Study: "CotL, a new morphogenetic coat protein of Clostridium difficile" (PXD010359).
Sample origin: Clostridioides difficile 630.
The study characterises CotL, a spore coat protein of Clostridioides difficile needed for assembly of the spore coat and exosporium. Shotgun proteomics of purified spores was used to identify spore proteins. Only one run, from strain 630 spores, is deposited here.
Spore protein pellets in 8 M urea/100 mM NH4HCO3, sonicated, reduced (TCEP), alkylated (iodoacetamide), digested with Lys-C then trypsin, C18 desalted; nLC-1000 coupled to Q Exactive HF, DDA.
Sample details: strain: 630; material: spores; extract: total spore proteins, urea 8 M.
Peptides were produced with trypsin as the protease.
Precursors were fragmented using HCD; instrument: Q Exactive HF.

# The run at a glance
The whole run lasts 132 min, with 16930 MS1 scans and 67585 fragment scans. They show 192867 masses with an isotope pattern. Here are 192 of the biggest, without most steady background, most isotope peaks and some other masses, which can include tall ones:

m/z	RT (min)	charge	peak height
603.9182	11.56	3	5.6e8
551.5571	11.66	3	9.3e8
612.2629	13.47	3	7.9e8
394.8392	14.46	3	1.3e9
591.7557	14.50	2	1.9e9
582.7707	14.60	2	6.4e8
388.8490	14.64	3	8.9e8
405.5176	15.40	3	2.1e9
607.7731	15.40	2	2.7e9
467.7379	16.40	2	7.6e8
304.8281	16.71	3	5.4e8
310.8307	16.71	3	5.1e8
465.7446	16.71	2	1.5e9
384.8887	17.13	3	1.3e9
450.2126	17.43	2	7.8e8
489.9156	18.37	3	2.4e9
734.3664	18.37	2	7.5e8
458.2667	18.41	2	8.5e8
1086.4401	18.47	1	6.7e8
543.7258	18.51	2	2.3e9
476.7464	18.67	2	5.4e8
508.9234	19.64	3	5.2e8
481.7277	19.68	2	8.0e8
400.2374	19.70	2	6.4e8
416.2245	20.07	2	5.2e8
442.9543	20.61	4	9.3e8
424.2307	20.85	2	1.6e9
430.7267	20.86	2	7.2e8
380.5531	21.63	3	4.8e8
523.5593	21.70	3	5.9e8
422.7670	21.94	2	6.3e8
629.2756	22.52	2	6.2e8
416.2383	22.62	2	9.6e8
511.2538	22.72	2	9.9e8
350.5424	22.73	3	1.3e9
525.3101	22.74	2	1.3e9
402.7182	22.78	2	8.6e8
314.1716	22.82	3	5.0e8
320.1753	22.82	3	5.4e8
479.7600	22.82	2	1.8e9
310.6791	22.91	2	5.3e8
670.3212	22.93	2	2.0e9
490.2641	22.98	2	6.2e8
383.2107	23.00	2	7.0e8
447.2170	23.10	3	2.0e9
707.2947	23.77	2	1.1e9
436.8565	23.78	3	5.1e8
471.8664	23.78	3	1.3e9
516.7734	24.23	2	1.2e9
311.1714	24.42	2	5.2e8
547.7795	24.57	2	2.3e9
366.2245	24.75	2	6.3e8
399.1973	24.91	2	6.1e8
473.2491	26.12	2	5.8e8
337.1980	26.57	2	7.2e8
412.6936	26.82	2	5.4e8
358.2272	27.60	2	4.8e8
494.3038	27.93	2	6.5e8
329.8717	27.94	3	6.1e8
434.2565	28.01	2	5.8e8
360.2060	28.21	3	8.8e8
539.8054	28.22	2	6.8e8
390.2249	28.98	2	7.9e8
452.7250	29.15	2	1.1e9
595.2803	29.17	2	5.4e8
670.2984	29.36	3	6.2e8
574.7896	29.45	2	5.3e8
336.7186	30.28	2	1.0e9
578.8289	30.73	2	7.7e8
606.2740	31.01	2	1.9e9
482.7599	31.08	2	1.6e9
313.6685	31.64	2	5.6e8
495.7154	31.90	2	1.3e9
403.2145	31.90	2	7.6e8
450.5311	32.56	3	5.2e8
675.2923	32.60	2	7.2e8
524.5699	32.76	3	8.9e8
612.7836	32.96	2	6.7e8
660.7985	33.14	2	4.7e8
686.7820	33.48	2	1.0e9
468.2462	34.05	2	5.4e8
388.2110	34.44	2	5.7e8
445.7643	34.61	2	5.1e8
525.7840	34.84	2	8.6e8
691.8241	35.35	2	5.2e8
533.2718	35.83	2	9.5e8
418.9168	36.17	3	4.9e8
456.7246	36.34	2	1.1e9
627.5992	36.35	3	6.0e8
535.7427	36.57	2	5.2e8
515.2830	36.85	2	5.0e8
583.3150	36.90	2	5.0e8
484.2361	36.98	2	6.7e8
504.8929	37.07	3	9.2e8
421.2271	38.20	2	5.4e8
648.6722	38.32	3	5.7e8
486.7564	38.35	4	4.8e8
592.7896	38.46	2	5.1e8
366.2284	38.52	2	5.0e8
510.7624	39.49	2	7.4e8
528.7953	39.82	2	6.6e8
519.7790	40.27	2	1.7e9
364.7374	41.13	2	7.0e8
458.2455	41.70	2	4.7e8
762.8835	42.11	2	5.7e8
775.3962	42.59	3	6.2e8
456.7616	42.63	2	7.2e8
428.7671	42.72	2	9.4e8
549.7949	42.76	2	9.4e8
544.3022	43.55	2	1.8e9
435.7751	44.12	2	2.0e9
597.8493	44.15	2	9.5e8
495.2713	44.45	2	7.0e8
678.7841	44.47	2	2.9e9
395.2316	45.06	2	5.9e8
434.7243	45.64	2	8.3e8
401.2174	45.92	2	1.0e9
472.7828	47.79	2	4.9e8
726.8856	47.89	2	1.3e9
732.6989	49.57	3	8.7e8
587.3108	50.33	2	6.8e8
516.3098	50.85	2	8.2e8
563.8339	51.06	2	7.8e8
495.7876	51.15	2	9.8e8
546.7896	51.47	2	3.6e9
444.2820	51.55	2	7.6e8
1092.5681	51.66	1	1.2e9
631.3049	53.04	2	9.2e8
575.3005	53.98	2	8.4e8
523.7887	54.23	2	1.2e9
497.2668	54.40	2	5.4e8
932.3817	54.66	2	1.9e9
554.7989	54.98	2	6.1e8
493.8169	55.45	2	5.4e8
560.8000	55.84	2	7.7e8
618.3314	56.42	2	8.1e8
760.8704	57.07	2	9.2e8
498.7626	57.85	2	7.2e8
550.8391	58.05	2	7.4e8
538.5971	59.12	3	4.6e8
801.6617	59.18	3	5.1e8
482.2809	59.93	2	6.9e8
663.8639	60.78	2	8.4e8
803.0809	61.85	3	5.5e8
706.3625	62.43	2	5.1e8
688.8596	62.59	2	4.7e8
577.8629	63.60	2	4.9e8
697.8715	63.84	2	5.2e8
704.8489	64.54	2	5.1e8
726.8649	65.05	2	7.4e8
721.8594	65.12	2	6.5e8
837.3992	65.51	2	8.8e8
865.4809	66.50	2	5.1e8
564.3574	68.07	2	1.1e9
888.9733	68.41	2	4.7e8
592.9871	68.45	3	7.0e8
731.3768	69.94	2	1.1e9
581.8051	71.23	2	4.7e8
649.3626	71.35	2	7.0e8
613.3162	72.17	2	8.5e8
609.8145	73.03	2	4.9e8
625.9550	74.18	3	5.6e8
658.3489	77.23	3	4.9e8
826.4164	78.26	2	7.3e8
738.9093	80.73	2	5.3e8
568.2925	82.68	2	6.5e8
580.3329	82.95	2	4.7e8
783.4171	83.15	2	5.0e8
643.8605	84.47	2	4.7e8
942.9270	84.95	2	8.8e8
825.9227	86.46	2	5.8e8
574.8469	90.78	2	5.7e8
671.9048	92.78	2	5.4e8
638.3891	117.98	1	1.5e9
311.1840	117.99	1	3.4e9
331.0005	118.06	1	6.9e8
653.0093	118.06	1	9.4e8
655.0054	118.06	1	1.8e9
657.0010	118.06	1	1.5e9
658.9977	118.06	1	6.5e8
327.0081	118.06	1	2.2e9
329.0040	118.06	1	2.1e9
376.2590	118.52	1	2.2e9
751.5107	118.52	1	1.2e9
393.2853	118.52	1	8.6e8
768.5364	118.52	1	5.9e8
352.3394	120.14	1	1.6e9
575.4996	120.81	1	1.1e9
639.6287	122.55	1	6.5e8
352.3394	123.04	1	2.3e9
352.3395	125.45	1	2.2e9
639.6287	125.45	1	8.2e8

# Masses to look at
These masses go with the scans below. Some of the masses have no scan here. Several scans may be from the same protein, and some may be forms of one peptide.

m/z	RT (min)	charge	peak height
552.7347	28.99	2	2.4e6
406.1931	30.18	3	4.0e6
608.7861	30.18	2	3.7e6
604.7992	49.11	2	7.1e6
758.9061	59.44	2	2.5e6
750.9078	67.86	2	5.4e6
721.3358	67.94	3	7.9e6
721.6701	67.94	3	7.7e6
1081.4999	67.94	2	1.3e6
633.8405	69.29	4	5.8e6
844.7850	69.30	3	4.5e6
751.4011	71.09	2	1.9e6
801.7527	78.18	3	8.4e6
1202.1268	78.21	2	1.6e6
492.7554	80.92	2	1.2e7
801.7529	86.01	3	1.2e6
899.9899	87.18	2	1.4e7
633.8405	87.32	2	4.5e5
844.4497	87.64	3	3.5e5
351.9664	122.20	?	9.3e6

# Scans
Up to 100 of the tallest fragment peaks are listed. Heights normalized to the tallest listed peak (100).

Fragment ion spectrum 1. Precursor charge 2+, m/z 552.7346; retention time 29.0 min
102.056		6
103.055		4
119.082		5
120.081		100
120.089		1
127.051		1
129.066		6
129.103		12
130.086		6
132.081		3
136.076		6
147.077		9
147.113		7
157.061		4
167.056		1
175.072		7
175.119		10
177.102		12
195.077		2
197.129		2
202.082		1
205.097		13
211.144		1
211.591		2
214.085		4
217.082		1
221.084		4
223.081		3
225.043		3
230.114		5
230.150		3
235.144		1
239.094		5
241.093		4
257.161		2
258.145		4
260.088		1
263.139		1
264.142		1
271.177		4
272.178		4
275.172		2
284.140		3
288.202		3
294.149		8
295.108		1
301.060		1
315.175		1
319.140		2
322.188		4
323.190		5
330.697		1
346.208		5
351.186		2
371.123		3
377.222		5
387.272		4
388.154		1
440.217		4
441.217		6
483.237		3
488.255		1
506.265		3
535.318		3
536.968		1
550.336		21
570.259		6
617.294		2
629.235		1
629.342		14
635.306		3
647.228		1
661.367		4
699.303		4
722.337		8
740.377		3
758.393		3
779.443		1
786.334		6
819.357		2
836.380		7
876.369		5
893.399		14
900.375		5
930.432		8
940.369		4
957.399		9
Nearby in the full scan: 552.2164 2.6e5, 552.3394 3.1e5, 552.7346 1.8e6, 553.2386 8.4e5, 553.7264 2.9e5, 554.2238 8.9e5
Assignments: 120.081 is imm. F, 893.399 is y8-CH4SO, 205.097 is b2, 129.103 is y1-H2O, 177.102 is a2, 957.399 is y8, 294.149 is y2, 722.337 is y6-CH4SO, 836.380 is y7-CH4SO, 147.113 is y1, 786.334 is y6, 130.086 is y1-NH3, 441.217 is y3, 570.259 is y4, 102.056 is imm. E, 900.375 is y7, 699.303 is y5, 635.306 is y5-CH4SO, 230.150 is y2-CH4SO, 506.265 is y4-CH4SO, 319.140 is b3, 647.228 is b6-NH3
Match: FGNSEEFM[Oxidation]K (99%)
Protein: Dipicolinate synthase subunit B (spoVFB, Q184F7)

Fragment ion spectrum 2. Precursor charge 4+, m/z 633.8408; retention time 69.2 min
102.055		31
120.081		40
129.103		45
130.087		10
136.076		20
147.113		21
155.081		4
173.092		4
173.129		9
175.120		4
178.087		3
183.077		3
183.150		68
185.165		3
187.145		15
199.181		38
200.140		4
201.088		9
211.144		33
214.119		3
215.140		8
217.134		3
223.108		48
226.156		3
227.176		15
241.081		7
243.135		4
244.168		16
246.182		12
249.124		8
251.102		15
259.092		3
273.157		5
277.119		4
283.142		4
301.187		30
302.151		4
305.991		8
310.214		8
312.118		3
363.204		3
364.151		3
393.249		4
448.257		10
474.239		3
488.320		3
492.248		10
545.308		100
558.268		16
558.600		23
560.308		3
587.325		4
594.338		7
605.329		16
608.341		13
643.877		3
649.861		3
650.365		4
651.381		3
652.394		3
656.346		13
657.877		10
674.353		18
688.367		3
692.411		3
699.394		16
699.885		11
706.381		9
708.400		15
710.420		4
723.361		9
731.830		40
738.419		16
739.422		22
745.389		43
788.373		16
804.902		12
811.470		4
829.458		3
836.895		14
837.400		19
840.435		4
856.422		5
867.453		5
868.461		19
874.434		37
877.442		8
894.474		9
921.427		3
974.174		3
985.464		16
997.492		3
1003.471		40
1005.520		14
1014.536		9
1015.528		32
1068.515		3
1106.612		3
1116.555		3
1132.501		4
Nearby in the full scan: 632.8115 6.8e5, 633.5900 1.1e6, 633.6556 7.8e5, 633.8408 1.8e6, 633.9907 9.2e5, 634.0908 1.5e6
Assignments: 545.308 is y5, 183.150 is int. PI-CO, 129.103 is y1-H2O, 745.389 is y7, 1003.471 is y9, 120.081 is imm. F, 874.434 is y8, 211.144 is int. PI, 102.055 is imm. E, 301.187 is y3, 147.113 is y1, 136.076 is imm. Y, 674.353 is y6, 699.394 is b13-H2O++, 605.329 is b5, 985.464 is y9-H2O, 244.168 is y2, 187.145 is int. LT-CO, 708.400 is b13++, 656.346 is y6-H2O, 608.341 is b11++, 699.885 is b13-NH3++, 657.877 is b12++, 130.087 is y1-NH3, 448.257 is y4, 492.248 is b4, 706.381 is b6, 201.088 is int. EA, 877.442 is b8, 215.140 is int. LT, 310.214 is int. PIV, 241.081 is int. EE-H2O, 273.157 is y5++, 856.422 is y8-H2O, 155.081 is int. GP, 302.151 is int. PFG, 587.325 is b5-H2O, 200.140 is b2, 173.092 is int. EA-CO, 243.135 is int. EL, 259.092 is int. EE, 364.151 is int. AYE, 363.204 is b3, 829.458 is b15++, 688.367 is b6-H2O, 1116.555 is y10, 474.239 is b4-H2O, 226.156 is y2-H2O, 183.077 is int. EA-H2O
Match: KAYELTGNKPIVTIEEAEPFGPK isolated at M+1 (99%)
Protein: Dipicolinate synthase subunit B (spoVFB, Q184F7)

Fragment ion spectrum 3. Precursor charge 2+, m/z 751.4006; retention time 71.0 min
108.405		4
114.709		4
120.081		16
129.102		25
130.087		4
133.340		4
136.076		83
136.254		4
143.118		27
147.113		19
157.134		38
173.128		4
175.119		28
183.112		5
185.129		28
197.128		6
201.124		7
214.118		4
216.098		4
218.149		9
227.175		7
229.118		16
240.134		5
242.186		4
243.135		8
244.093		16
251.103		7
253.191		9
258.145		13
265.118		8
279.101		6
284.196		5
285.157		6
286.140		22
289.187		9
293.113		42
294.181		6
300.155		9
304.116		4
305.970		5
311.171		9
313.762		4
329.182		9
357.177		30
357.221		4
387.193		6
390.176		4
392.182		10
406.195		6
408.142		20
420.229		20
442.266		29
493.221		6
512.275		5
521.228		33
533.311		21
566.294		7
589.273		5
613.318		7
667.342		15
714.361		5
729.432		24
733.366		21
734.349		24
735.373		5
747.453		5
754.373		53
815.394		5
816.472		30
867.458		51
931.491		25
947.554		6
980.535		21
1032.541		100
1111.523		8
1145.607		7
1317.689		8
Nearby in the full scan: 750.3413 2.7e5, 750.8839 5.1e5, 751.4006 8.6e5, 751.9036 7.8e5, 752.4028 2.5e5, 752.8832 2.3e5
Assignments: 1032.541 is y10, 157.134 is a2, 357.177 is b4, 816.472 is y8, 185.129 is b2, 931.491 is y9, 129.102 is y1-H2O, 729.432 is y7, 286.140 is int. N[Deamidated]GI, 533.311 is y5, 420.229 is y4, 147.113 is y1, 244.093 is int. AN[Deamidated]G, 300.155 is b3, 329.182 is a4, 218.149 is y2, 289.187 is y3, 201.124 is y2-NH3, 304.116 is int. TDS, 130.087 is y1-NH3
Match: LAN[Deamidated]GITDSPVLMAAK (99%)
Protein: Dipicolinate synthase subunit B (spoVFB, Q184F7)

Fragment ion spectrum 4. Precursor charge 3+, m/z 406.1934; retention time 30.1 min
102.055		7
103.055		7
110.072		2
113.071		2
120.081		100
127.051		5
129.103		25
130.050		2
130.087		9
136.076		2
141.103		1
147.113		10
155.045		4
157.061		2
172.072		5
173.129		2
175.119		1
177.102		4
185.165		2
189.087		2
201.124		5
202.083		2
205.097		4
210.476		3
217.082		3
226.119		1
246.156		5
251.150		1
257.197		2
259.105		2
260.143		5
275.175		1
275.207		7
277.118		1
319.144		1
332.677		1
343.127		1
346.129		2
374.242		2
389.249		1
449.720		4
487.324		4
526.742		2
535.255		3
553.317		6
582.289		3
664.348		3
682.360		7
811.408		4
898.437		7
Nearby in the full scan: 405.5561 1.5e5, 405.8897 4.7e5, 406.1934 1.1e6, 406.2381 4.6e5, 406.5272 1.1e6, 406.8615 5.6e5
Relative to scan 1, this peptide measures about 112.10 Da heavier. Shared peaks include scan 1's b2, b3 and y1. Shifted by that mass: scan 1's y3 to 553.317 (y4 here), y4 to 682.360 (y5 here), y5 to 811.408 (y6 here), y6 to 898.437 (y7 here).
Assignments: 120.081 is imm. F, 129.103 is y1-H2O, 147.113 is y1, 130.087 is y1-NH3, 682.360 is y5, 275.207 is y2, 102.055 is imm. E, 898.437 is y7, 553.317 is y4, 172.072 is int. GN, 260.143 is int. MK, 177.102 is a2, 811.408 is y6, 205.097 is b2, 449.720 is y7++, 217.082 is int. SE, 664.348 is y5-H2O, 535.255 is y9++, 526.742 is y9-NH3++, 189.087 is int. SE-CO, 257.197 is y2-H2O, 259.105 is int. GNS, 202.083 is int. NS, 319.144 is b3, 332.677 is y5-H2O++, 277.118 is int. EF
Match: FGNSEEFMKK (99%)
Protein: Dipicolinate synthase subunit B (spoVFB, Q184F7)

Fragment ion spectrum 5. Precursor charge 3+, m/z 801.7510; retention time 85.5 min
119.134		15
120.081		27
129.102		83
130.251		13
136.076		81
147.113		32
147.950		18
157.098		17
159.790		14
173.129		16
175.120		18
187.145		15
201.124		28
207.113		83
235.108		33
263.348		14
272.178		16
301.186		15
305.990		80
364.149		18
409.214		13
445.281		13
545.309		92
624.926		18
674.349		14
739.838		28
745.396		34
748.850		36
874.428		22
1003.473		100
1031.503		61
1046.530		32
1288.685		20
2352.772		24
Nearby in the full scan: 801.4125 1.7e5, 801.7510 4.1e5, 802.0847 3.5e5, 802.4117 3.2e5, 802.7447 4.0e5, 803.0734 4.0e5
Assignments: 1003.473 is y9, 545.309 is y5, 129.102 is y1-H2O, 207.113 is a2, 136.076 is imm. Y, 235.108 is b2, 147.113 is y1, 201.124 is int. VT, 120.081 is imm. F, 874.428 is y8, 364.149 is b3, 173.129 is int. VT-CO, 301.186 is y3, 674.349 is y6
Match: AYELTGNKPIVTIEEAEPFGPK (90%)
Protein: Dipicolinate synthase subunit B (spoVFB, Q184F7)

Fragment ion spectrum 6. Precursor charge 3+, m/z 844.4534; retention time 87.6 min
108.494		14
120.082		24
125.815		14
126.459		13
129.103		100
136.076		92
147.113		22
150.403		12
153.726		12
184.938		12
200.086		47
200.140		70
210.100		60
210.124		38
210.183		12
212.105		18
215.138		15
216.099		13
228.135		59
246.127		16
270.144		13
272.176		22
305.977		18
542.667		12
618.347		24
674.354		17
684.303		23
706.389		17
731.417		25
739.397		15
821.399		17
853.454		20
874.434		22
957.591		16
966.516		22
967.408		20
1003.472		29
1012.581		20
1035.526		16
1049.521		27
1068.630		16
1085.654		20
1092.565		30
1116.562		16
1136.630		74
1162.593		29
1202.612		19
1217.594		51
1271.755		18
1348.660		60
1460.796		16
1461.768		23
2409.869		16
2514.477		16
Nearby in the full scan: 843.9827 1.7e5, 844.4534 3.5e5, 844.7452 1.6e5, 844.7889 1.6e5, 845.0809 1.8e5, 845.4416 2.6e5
Compared with scan 5, this peptide measures about 128.11 Da heavier. Recurring here: scan 5's y1, y6, y8 and y9.
Assignments: 129.103 is y1-H2O, 136.076 is imm. Y, 200.140 is b2, 1217.594 is y11, 1003.472 is y9, 120.082 is imm. F, 147.113 is y1, 874.434 is y8, 706.389 is b6, 674.354 is y6, 1116.562 is y10
Match: KAYELTGNKPIVTIEEAEPFGPK (90%)
Protein: Dipicolinate synthase subunit B (spoVFB, Q184F7)

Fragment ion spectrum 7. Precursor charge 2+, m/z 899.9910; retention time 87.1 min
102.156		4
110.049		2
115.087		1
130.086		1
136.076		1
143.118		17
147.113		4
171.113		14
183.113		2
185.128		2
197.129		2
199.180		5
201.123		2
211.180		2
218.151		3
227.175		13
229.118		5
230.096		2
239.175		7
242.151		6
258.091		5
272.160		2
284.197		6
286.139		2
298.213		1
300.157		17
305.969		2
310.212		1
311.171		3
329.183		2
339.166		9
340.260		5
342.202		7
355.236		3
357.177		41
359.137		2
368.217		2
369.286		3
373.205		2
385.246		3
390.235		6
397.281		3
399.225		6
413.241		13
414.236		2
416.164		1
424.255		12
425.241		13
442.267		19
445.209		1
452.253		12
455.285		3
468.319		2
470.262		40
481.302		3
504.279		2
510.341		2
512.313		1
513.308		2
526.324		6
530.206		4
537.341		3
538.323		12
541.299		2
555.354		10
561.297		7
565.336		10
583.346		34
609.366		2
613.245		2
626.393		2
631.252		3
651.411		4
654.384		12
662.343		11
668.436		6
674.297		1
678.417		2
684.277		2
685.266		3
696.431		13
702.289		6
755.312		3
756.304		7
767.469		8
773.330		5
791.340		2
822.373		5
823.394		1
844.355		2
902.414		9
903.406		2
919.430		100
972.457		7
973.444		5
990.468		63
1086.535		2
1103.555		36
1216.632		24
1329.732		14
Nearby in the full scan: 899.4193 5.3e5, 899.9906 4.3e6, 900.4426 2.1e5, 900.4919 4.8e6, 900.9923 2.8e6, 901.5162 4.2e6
Assignments: 919.430 is y9, 990.468 is y10, 357.177 is b4, 470.262 is b5, 1103.555 is y11, 583.346 is b6, 1216.632 is y12, 442.267 is a5, 143.118 is a2, 300.157 is int. IAD, 171.113 is b2, 1329.732 is y13, 413.241 is int. IADI, 227.175 is int. II, 696.431 is b7, 452.253 is b5-H2O, 662.343 is y7, 565.336 is b6-H2O, 555.354 is a6, 902.414 is y9-NH3, 339.166 is b4-H2O, 561.297 is y6, 342.202 is int. DII, 972.457 is y10-H2O, 390.235 is y4, 668.436 is a7, 242.151 is b3, 199.180 is int. II-CO, 973.444 is y10-NH3, 340.260 is int. III, 229.118 is int. DI, 258.091 is int. PC[Carbamidomethyl], 822.373 is y8, 147.113 is y1, 530.206 is int. PC[Carbamidomethyl]TGN, 631.252 is int. PC[Carbamidomethyl]TGNT, 218.151 is y2, 455.285 is int. DIII, 504.279 is y5, 359.137 is int. PC[Carbamidomethyl]T, 329.183 is a4, 373.205 is y4-NH3, 1086.535 is y11-NH3, 201.123 is y2-NH3, 678.417 is b7-H2O, 230.096 is int. PC[Carbamidomethyl]-CO, 185.128 is int. IA, 272.160 is y3-NH3, 416.164 is int. PC[Carbamidomethyl]TG, 130.086 is y1-NH3, 298.213 is int. IIA
Match: GIADIIIIAPC[Carbamidomethyl]TGNTAAK (99%)
Protein: Dipicolinate synthase subunit B (spoVFB, Q184F7)

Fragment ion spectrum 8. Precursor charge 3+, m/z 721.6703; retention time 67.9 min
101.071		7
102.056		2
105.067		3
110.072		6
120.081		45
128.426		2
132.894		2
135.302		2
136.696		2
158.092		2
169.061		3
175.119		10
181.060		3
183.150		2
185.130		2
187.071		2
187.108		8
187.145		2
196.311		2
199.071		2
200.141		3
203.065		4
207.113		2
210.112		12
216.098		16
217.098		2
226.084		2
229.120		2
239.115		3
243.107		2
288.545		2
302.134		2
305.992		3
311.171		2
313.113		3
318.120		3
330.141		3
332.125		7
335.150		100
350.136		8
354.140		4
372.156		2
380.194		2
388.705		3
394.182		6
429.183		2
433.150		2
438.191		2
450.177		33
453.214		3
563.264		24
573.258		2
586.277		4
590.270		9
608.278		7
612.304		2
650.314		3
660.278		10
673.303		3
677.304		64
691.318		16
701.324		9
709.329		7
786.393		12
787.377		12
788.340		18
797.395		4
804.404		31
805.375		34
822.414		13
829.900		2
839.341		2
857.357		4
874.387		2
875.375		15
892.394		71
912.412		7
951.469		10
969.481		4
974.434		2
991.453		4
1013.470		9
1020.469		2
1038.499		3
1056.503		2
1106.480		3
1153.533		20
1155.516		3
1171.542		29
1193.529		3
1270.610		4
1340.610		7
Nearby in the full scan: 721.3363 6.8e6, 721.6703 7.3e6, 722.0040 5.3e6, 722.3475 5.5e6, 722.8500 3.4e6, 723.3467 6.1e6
Assignments: 335.150 is y2, 892.394 is y7, 677.304 is y5, 120.081 is imm. F, 805.375 is y6, 450.177 is y3, 804.404 is b8-H2O, 1171.542 is b11, 563.264 is y4, 1153.533 is b11-H2O, 788.340 is y6-NH3, 691.318 is b7-H2O, 216.098 is int. SQ, 875.375 is y7-NH3, 822.414 is b8, 175.119 is y1, 660.278 is y5-NH3, 951.469 is b9-H2O, 590.270 is b6-H2O, 350.136 is int. FSD, 187.108 is int. VS, 709.329 is b7, 332.125 is int. FSD-H2O, 608.278 is b6, 101.071 is imm. Q, 1340.610 is y11, 110.072 is imm. H, 394.182 is y6-H2O++, 586.277 is b11++, 969.481 is b9, 1270.610 is b12, 203.065 is int. SD, 354.140 is b4-H2O, 991.453 is y8, 169.061 is b2-H2O, 453.214 is b5-H2O, 330.141 is int. SQN, 318.120 is y2-NH3, 1038.499 is b10-H2O, 1106.480 is y9, 239.115 is int. HT, 1193.529 is y10, 433.150 is y3-NH3, 874.387 is y7-H2O, 974.434 is y8-NH3, 158.092 is y1-NH3, 438.191 is y7-NH3++, 1056.503 is b10, 372.156 is b4, 302.134 is int. SDV, 187.071 is b2, 243.107 is int. QN, 102.056 is a1, 229.120 is int. ID
Match: EGANVHTIFSDVSQNIDC[Carbamidomethyl]R isolated at M+1 (99%)
Protein: Dipicolinate synthase subunit B (spoVFB, Q184F7)

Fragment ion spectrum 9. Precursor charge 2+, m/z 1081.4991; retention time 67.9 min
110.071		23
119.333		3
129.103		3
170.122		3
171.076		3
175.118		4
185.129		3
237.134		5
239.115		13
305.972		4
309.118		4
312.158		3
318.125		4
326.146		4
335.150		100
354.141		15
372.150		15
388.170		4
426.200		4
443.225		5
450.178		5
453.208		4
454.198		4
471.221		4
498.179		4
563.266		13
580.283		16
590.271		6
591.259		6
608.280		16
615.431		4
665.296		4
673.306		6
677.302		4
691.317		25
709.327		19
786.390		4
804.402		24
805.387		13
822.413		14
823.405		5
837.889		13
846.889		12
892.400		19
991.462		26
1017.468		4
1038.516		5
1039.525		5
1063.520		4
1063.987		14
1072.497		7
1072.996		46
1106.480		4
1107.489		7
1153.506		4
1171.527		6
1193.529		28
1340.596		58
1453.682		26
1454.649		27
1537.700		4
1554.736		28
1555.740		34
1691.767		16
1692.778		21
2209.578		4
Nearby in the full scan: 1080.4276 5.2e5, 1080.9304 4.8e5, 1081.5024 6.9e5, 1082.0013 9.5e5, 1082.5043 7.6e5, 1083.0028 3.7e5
Assignments: 335.150 is y2, 1340.596 is y11, 1072.996 is p-NH3++, 1555.740 is y13 isotope, 1554.736 is y13, 1193.529 is y10, 1453.682 is y12, 991.462 is y8, 691.317 is b7-H2O, 804.402 is b8-H2O, 110.071 is imm. H, 1692.778 is y14 isotope, 892.400 is y7, 709.327 is b7, 608.280 is b6, 580.283 is a6, 1691.767 is y14, 354.141 is b4-H2O, 372.150 is b4, 822.413 is b8, 563.266 is y4, 239.115 is int. HT, 837.889 is y14-NH3++, 805.387 is b8-NH3, 1072.497 is p-H2O++, 591.259 is b6-NH3, 1171.527 is b11, 590.271 is b6-H2O, 1039.525 is b10-H2O isotope, 1038.516 is b10-H2O, 237.134 is int. VH, 450.178 is y3, 443.225 is a5, 453.208 is b5-H2O, 1106.480 is y9, 175.118 is y1, 318.125 is y2-NH3, 1537.700 is y13-NH3, 677.302 is y5, 471.221 is b5, 1153.506 is b11-H2O, 454.198 is b5-NH3
Match: EGANVHTIFSDVSQNIDC[Carbamidomethyl]R (99%)
Protein: Dipicolinate synthase subunit B (spoVFB, Q184F7)

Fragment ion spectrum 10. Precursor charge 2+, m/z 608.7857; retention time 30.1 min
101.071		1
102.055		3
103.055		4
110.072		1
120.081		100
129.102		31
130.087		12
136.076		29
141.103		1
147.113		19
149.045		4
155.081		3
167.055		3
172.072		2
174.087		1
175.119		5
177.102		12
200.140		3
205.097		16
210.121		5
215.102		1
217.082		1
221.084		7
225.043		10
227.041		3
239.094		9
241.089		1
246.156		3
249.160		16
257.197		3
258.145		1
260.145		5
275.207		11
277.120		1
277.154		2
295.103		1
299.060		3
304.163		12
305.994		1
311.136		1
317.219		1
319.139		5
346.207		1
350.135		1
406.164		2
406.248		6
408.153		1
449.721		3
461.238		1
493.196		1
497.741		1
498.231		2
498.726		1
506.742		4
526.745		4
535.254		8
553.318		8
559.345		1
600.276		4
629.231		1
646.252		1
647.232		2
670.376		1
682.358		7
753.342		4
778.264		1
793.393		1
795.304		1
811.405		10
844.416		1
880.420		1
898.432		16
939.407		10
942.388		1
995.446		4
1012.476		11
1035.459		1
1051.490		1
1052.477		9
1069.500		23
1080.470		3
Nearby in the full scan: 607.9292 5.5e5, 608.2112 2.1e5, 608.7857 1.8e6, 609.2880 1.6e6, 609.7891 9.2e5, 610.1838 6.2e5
The same neutral mass as scan 4, at another charge and at about the same time. Shared peaks include that scan's y1, y2, y4, y5, y6, y7, y7++ and y9++.
Assignments: 120.081 is imm. F, 129.102 is y1-H2O, 1069.500 is y9, 147.113 is y1, 205.097 is b2, 898.432 is y7, 130.087 is y1-NH3, 177.102 is a2, 275.207 is y2, 1012.476 is y8, 811.405 is y6, 1052.477 is y9-NH3, 535.254 is y9++, 553.318 is y4, 682.358 is y5, 406.248 is y3, 319.139 is b3, 260.145 is int. MK, 526.745 is y9-NH3++, 600.276 is p-NH3++, 506.742 is y8++, 995.446 is y8-NH3, 257.197 is y2-H2O, 449.721 is y7++, 102.055 is imm. E, 498.231 is y8-NH3++, 406.164 is int. EEF, 647.232 is b6-NH3, 172.072 is int. GN, 1051.490 is y9-H2O, 217.082 is int. SE, 277.120 is int. EF, 793.393 is y6-H2O, 493.196 is int. SEEF, 880.420 is y7-H2O, 497.741 is y8-H2O++, 646.252 is b6-H2O
Match: FGNSEEFMKK (99%)
Protein: Dipicolinate synthase subunit B (spoVFB, Q184F7)

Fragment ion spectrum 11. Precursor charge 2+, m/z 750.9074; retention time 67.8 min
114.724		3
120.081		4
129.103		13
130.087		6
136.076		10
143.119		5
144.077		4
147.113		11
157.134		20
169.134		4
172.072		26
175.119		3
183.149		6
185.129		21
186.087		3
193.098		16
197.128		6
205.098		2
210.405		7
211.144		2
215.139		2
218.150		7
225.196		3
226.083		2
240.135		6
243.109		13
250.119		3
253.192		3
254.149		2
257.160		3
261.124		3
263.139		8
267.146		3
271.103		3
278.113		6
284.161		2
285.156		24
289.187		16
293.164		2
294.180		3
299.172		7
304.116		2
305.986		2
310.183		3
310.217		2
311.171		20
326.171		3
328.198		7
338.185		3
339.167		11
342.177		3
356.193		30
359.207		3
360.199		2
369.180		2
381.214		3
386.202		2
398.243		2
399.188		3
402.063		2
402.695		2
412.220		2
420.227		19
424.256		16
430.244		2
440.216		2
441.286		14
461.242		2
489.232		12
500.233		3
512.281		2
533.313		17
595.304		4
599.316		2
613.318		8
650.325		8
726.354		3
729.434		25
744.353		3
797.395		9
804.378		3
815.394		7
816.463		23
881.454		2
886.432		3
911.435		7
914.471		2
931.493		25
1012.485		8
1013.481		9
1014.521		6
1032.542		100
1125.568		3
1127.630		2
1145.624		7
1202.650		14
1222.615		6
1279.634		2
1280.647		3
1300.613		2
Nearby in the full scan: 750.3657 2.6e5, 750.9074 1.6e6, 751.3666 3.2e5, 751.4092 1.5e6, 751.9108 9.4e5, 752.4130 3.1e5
Relative to scan 3, this peptide measures about 0.99 Da lighter. Recurring here: that scan's y2, y3, y4, y5, y7, y8, y9 and y10. Shifted by that mass: scan 3's b3 to 299.172, b4 to 356.193.
Assignments: 1032.542 is y10, 356.193 is b4, 172.072 is int. NG, 729.434 is y7, 931.493 is y9, 285.156 is int. NGI, 816.463 is y8, 185.129 is b2, 157.134 is a2, 420.227 is y4, 533.313 is y5, 289.187 is y3, 1202.650 is y12, 129.103 is y1-H2O, 243.109 is int. ANG, 147.113 is y1, 339.167 is b4-NH3, 299.172 is b3, 328.198 is a4, 1145.624 is y11, 218.150 is y2, 197.128 is int. PV, 1014.521 is y10-H2O, 130.087 is y1-NH3, 169.134 is int. PV-CO, 144.077 is int. NG-CO, 186.087 is int. AN, 399.188 is int. DSPV, 338.185 is b4-H2O, 386.202 is int. NGIT, 215.139 is int. IT, 304.116 is int. TDS, 284.161 is int. SPV, 914.471 is y9-NH3
Match: LANGITDSPVLMAAK (99%)
Protein: Dipicolinate synthase subunit B (spoVFB, Q184F7)

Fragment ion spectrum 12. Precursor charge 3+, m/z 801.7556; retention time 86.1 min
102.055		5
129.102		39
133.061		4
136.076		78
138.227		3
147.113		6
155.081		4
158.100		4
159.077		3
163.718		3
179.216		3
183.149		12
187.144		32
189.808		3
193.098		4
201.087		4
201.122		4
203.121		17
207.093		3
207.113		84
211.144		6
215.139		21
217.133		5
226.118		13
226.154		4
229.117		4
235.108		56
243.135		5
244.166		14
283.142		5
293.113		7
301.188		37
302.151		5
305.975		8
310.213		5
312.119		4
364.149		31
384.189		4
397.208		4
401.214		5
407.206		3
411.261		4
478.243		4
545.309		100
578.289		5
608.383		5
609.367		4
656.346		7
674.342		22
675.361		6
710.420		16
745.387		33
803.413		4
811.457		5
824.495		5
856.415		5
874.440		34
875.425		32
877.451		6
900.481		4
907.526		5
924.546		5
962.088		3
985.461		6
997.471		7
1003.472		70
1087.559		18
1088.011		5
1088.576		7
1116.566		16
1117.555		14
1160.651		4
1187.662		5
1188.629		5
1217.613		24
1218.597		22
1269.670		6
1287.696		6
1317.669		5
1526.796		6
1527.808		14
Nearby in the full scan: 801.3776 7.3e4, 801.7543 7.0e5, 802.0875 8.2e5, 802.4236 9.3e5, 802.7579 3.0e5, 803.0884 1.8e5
Same precursor as scan 5. The peaks in common include scan 5's b2, b3, y1, y3, y5, y6, y8 and y9.
Assignments: 545.309 is y5, 207.113 is a2, 136.076 is imm. Y, 1003.472 is y9, 235.108 is b2, 129.102 is y1-H2O, 301.188 is y3, 874.440 is y8, 745.387 is y7, 187.144 is int. LT-CO, 364.149 is b3, 1217.613 is y11, 674.342 is y6, 215.139 is int. LT, 1087.559 is b10, 1116.566 is y10, 244.166 is y2, 183.149 is int. PI-CO, 293.113 is int. YE, 656.346 is y6-H2O, 985.461 is y9-H2O, 1269.670 is b12-H2O, 147.113 is y1, 877.451 is b8, 211.144 is int. PI, 1287.696 is b12, 1526.796 is y14, 310.213 is int. PIV, 578.289 is b5, 401.214 is int. TGNK, 302.151 is int. PFG, 102.055 is imm. E, 856.415 is y8-H2O, 243.135 is int. EL, 411.261 is int. PIVT, 201.122 is int. VT, 155.081 is int. GP, 226.154 is y2-H2O, 201.087 is int. EA, 159.077 is int. TG
Match: AYELTGNKPIVTIEEAEPFGPK (99%)
Protein: Dipicolinate synthase subunit B (spoVFB, Q184F7)

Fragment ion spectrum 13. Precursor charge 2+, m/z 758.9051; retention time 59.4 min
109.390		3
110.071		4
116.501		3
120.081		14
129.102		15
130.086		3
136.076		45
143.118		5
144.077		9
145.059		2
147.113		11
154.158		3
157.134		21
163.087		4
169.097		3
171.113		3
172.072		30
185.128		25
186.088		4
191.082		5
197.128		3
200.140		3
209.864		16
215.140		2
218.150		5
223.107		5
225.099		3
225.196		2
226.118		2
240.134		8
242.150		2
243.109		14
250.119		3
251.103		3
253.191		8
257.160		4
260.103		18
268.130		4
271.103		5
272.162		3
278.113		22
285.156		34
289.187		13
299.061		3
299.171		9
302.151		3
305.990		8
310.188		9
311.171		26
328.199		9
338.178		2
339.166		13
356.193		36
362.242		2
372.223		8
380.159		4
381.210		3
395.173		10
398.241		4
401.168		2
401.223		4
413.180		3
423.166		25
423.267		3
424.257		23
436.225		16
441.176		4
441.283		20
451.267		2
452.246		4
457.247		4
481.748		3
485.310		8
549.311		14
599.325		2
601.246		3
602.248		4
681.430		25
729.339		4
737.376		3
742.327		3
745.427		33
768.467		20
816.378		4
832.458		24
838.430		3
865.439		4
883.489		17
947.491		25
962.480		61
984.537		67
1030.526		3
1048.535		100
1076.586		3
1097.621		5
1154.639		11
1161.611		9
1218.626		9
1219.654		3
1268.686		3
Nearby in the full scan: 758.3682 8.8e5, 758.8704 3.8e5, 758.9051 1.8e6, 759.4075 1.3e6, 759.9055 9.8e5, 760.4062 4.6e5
Relative to scan 11, the neutral mass is about 16.00 Da heavier. The peaks in common include scan 11's b2, b3, b4, y1, y2 and y3. Shifted by that mass: scan 11's y4 to 436.225, y5 to 549.311, y7 to 745.427, y8 to 832.458, y9 to 947.491.
Assignments: 1048.535 is y10, 984.537 is y10-CH4SO, 356.193 is b4, 285.156 is int. NGI, 745.427 is y7, 947.491 is y9, 681.430 is y7-CH4SO, 185.128 is b2, 832.458 is y8, 157.134 is a2, 768.467 is y8-CH4SO, 883.489 is y9-CH4SO, 436.225 is y4, 129.102 is y1-H2O, 549.311 is y5, 243.109 is int. ANG, 339.166 is b4-NH3, 289.187 is y3, 1154.639 is y12-CH4SO, 147.113 is y1, 328.199 is a4, 299.171 is b3, 1161.611 is y11, 372.223 is y4-CH4SO, 485.310 is y5-CH4SO, 1097.621 is y11-CH4SO, 218.150 is y2, 457.247 is int. PVLM[Oxidation], 452.246 is b5-NH3, 272.162 is y3-NH3, 1030.526 is y10-H2O, 130.086 is y1-NH3, 1268.686 is y13-CH4SO, 200.140 is y2-H2O, 599.325 is int. PVLM[Oxidation]AA, 451.267 is b5-H2O, 401.168 is int. TDSP
Match: LANGITDSPVLM[Oxidation]AAK (99%)
Protein: Dipicolinate synthase subunit B (spoVFB, Q184F7)

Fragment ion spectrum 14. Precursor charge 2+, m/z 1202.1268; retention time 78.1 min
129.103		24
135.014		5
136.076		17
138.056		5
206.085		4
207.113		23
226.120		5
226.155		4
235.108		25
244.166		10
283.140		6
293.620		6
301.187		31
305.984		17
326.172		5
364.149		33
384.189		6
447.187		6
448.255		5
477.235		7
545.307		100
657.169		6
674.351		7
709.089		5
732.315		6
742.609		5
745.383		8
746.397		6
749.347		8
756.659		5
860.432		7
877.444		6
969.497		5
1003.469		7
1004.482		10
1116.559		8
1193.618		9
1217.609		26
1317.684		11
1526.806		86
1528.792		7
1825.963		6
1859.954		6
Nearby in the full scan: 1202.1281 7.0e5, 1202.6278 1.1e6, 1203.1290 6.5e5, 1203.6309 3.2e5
Same neutral mass as scan 12, in a different charge state, but 8 min earlier. The peaks in common include scan 12's y3, y5, y6, y7, y9, y10, y11 and y14.
Assignments: 545.307 is y5, 1526.806 is y14, 364.149 is b3, 301.187 is y3, 1217.609 is y11, 235.108 is b2, 129.103 is y1-H2O, 207.113 is a2, 136.076 is imm. Y, 244.166 is y2, 1193.618 is p-NH3++, 745.383 is y7, 1116.559 is y10, 749.347 is b7, 1003.469 is y9, 674.351 is y6, 477.235 is b4, 1825.963 is y17, 732.315 is b7-NH3, 877.444 is b8, 969.497 is b18-H2O++, 448.255 is y4, 226.155 is y2-H2O
Match: AYELTGNKPIVTIEEAEPFGPK (99%)
Protein: Dipicolinate synthase subunit B (spoVFB, Q184F7)

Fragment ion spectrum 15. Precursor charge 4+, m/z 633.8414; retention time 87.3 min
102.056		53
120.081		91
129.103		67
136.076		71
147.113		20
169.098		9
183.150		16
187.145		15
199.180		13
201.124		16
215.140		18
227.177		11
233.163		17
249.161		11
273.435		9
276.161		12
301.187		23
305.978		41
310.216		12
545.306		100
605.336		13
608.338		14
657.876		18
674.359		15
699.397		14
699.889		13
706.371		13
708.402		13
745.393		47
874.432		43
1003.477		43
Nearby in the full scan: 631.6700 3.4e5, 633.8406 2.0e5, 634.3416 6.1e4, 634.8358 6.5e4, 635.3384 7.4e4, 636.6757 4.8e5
Assignments: 545.306 is y5, 120.081 is imm. F, 136.076 is imm. Y, 129.103 is y1-H2O, 102.056 is imm. E, 745.393 is y7, 874.432 is y8, 1003.477 is y9, 301.187 is y3, 147.113 is y1, 657.876 is b12++, 215.140 is int. LT, 201.124 is int. VT, 674.359 is y6, 187.145 is int. LT-CO, 608.338 is b11++, 699.397 is b13-H2O++, 708.402 is b13++, 699.889 is b13-NH3++, 706.371 is b6, 605.336 is b5, 310.216 is int. PIV
Match: KAYELTGNKPIVTIEEAEPFGPK isolated at M+1 (99%)
Protein: Dipicolinate synthase subunit B (spoVFB, Q184F7)

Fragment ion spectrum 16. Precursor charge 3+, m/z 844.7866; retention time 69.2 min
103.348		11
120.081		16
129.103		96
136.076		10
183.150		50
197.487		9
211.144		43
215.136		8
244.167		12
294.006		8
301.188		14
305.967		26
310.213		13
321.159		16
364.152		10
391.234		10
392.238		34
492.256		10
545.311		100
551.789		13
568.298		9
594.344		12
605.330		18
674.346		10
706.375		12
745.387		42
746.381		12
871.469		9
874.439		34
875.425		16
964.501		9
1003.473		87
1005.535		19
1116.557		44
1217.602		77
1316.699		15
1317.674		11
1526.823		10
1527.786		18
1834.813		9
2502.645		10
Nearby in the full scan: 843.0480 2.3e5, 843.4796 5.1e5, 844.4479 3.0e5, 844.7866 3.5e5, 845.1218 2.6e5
Assignments: 545.311 is y5, 129.103 is y1-H2O, 1003.473 is y9, 1217.602 is y11, 183.150 is int. PI-CO, 1116.557 is y10, 211.144 is int. PI, 745.387 is y7, 874.439 is y8, 1005.535 is b9, 605.330 is b5, 120.081 is imm. F, 1316.699 is y12, 301.188 is y3, 551.789 is b10++, 310.213 is int. PIV, 244.167 is y2, 706.375 is b6, 746.381 is b7-NH3, 136.076 is imm. Y, 674.346 is y6, 364.152 is int. AYE, 1526.823 is y14
Match: KAYELTGNKPIVTIEEAEPFGPK isolated at M+1 (99%)
Protein: Dipicolinate synthase subunit B (spoVFB, Q184F7)

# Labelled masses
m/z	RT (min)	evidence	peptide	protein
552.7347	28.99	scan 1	FGNSEEFM[Oxidation]K	spoVFB
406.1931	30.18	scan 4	FGNSEEFMKK	spoVFB
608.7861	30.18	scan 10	FGNSEEFMKK	spoVFB
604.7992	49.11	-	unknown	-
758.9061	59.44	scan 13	LANGITDSPVLM[Oxidation]AAK	spoVFB
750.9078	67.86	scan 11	LANGITDSPVLMAAK	spoVFB
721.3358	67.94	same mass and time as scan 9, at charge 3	EGANVHTIFSDVSQNIDC[Carbamidomethyl]R	spoVFB
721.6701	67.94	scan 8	EGANVHTIFSDVSQNIDC[Carbamidomethyl]R isolated at M+1	spoVFB
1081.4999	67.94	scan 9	EGANVHTIFSDVSQNIDC[Carbamidomethyl]R	spoVFB
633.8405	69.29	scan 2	KAYELTGNKPIVTIEEAEPFGPK isolated at M+1	spoVFB
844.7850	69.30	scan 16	KAYELTGNKPIVTIEEAEPFGPK isolated at M+1	spoVFB
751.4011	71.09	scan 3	LAN[Deamidated]GITDSPVLMAAK	spoVFB
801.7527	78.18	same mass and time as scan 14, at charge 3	AYELTGNKPIVTIEEAEPFGPK	spoVFB
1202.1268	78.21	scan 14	AYELTGNKPIVTIEEAEPFGPK	spoVFB
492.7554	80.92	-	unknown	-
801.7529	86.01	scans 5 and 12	AYELTGNKPIVTIEEAEPFGPK	spoVFB
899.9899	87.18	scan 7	GIADIIIIAPC[Carbamidomethyl]TGNTAAK	spoVFB
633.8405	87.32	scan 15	KAYELTGNKPIVTIEEAEPFGPK isolated at M+1	spoVFB
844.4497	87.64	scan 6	KAYELTGNKPIVTIEEAEPFGPK	spoVFB
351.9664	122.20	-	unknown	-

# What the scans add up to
- Scans 1, 2, 3, 4, 5, 6, 7, 8, 9, 10, 11, 12, 13, 14, 15 and 16: 7 peptides of Dipicolinate synthase subunit B (spoVFB, Q184F7). These scans cover residues 32-115 of its 196 residues.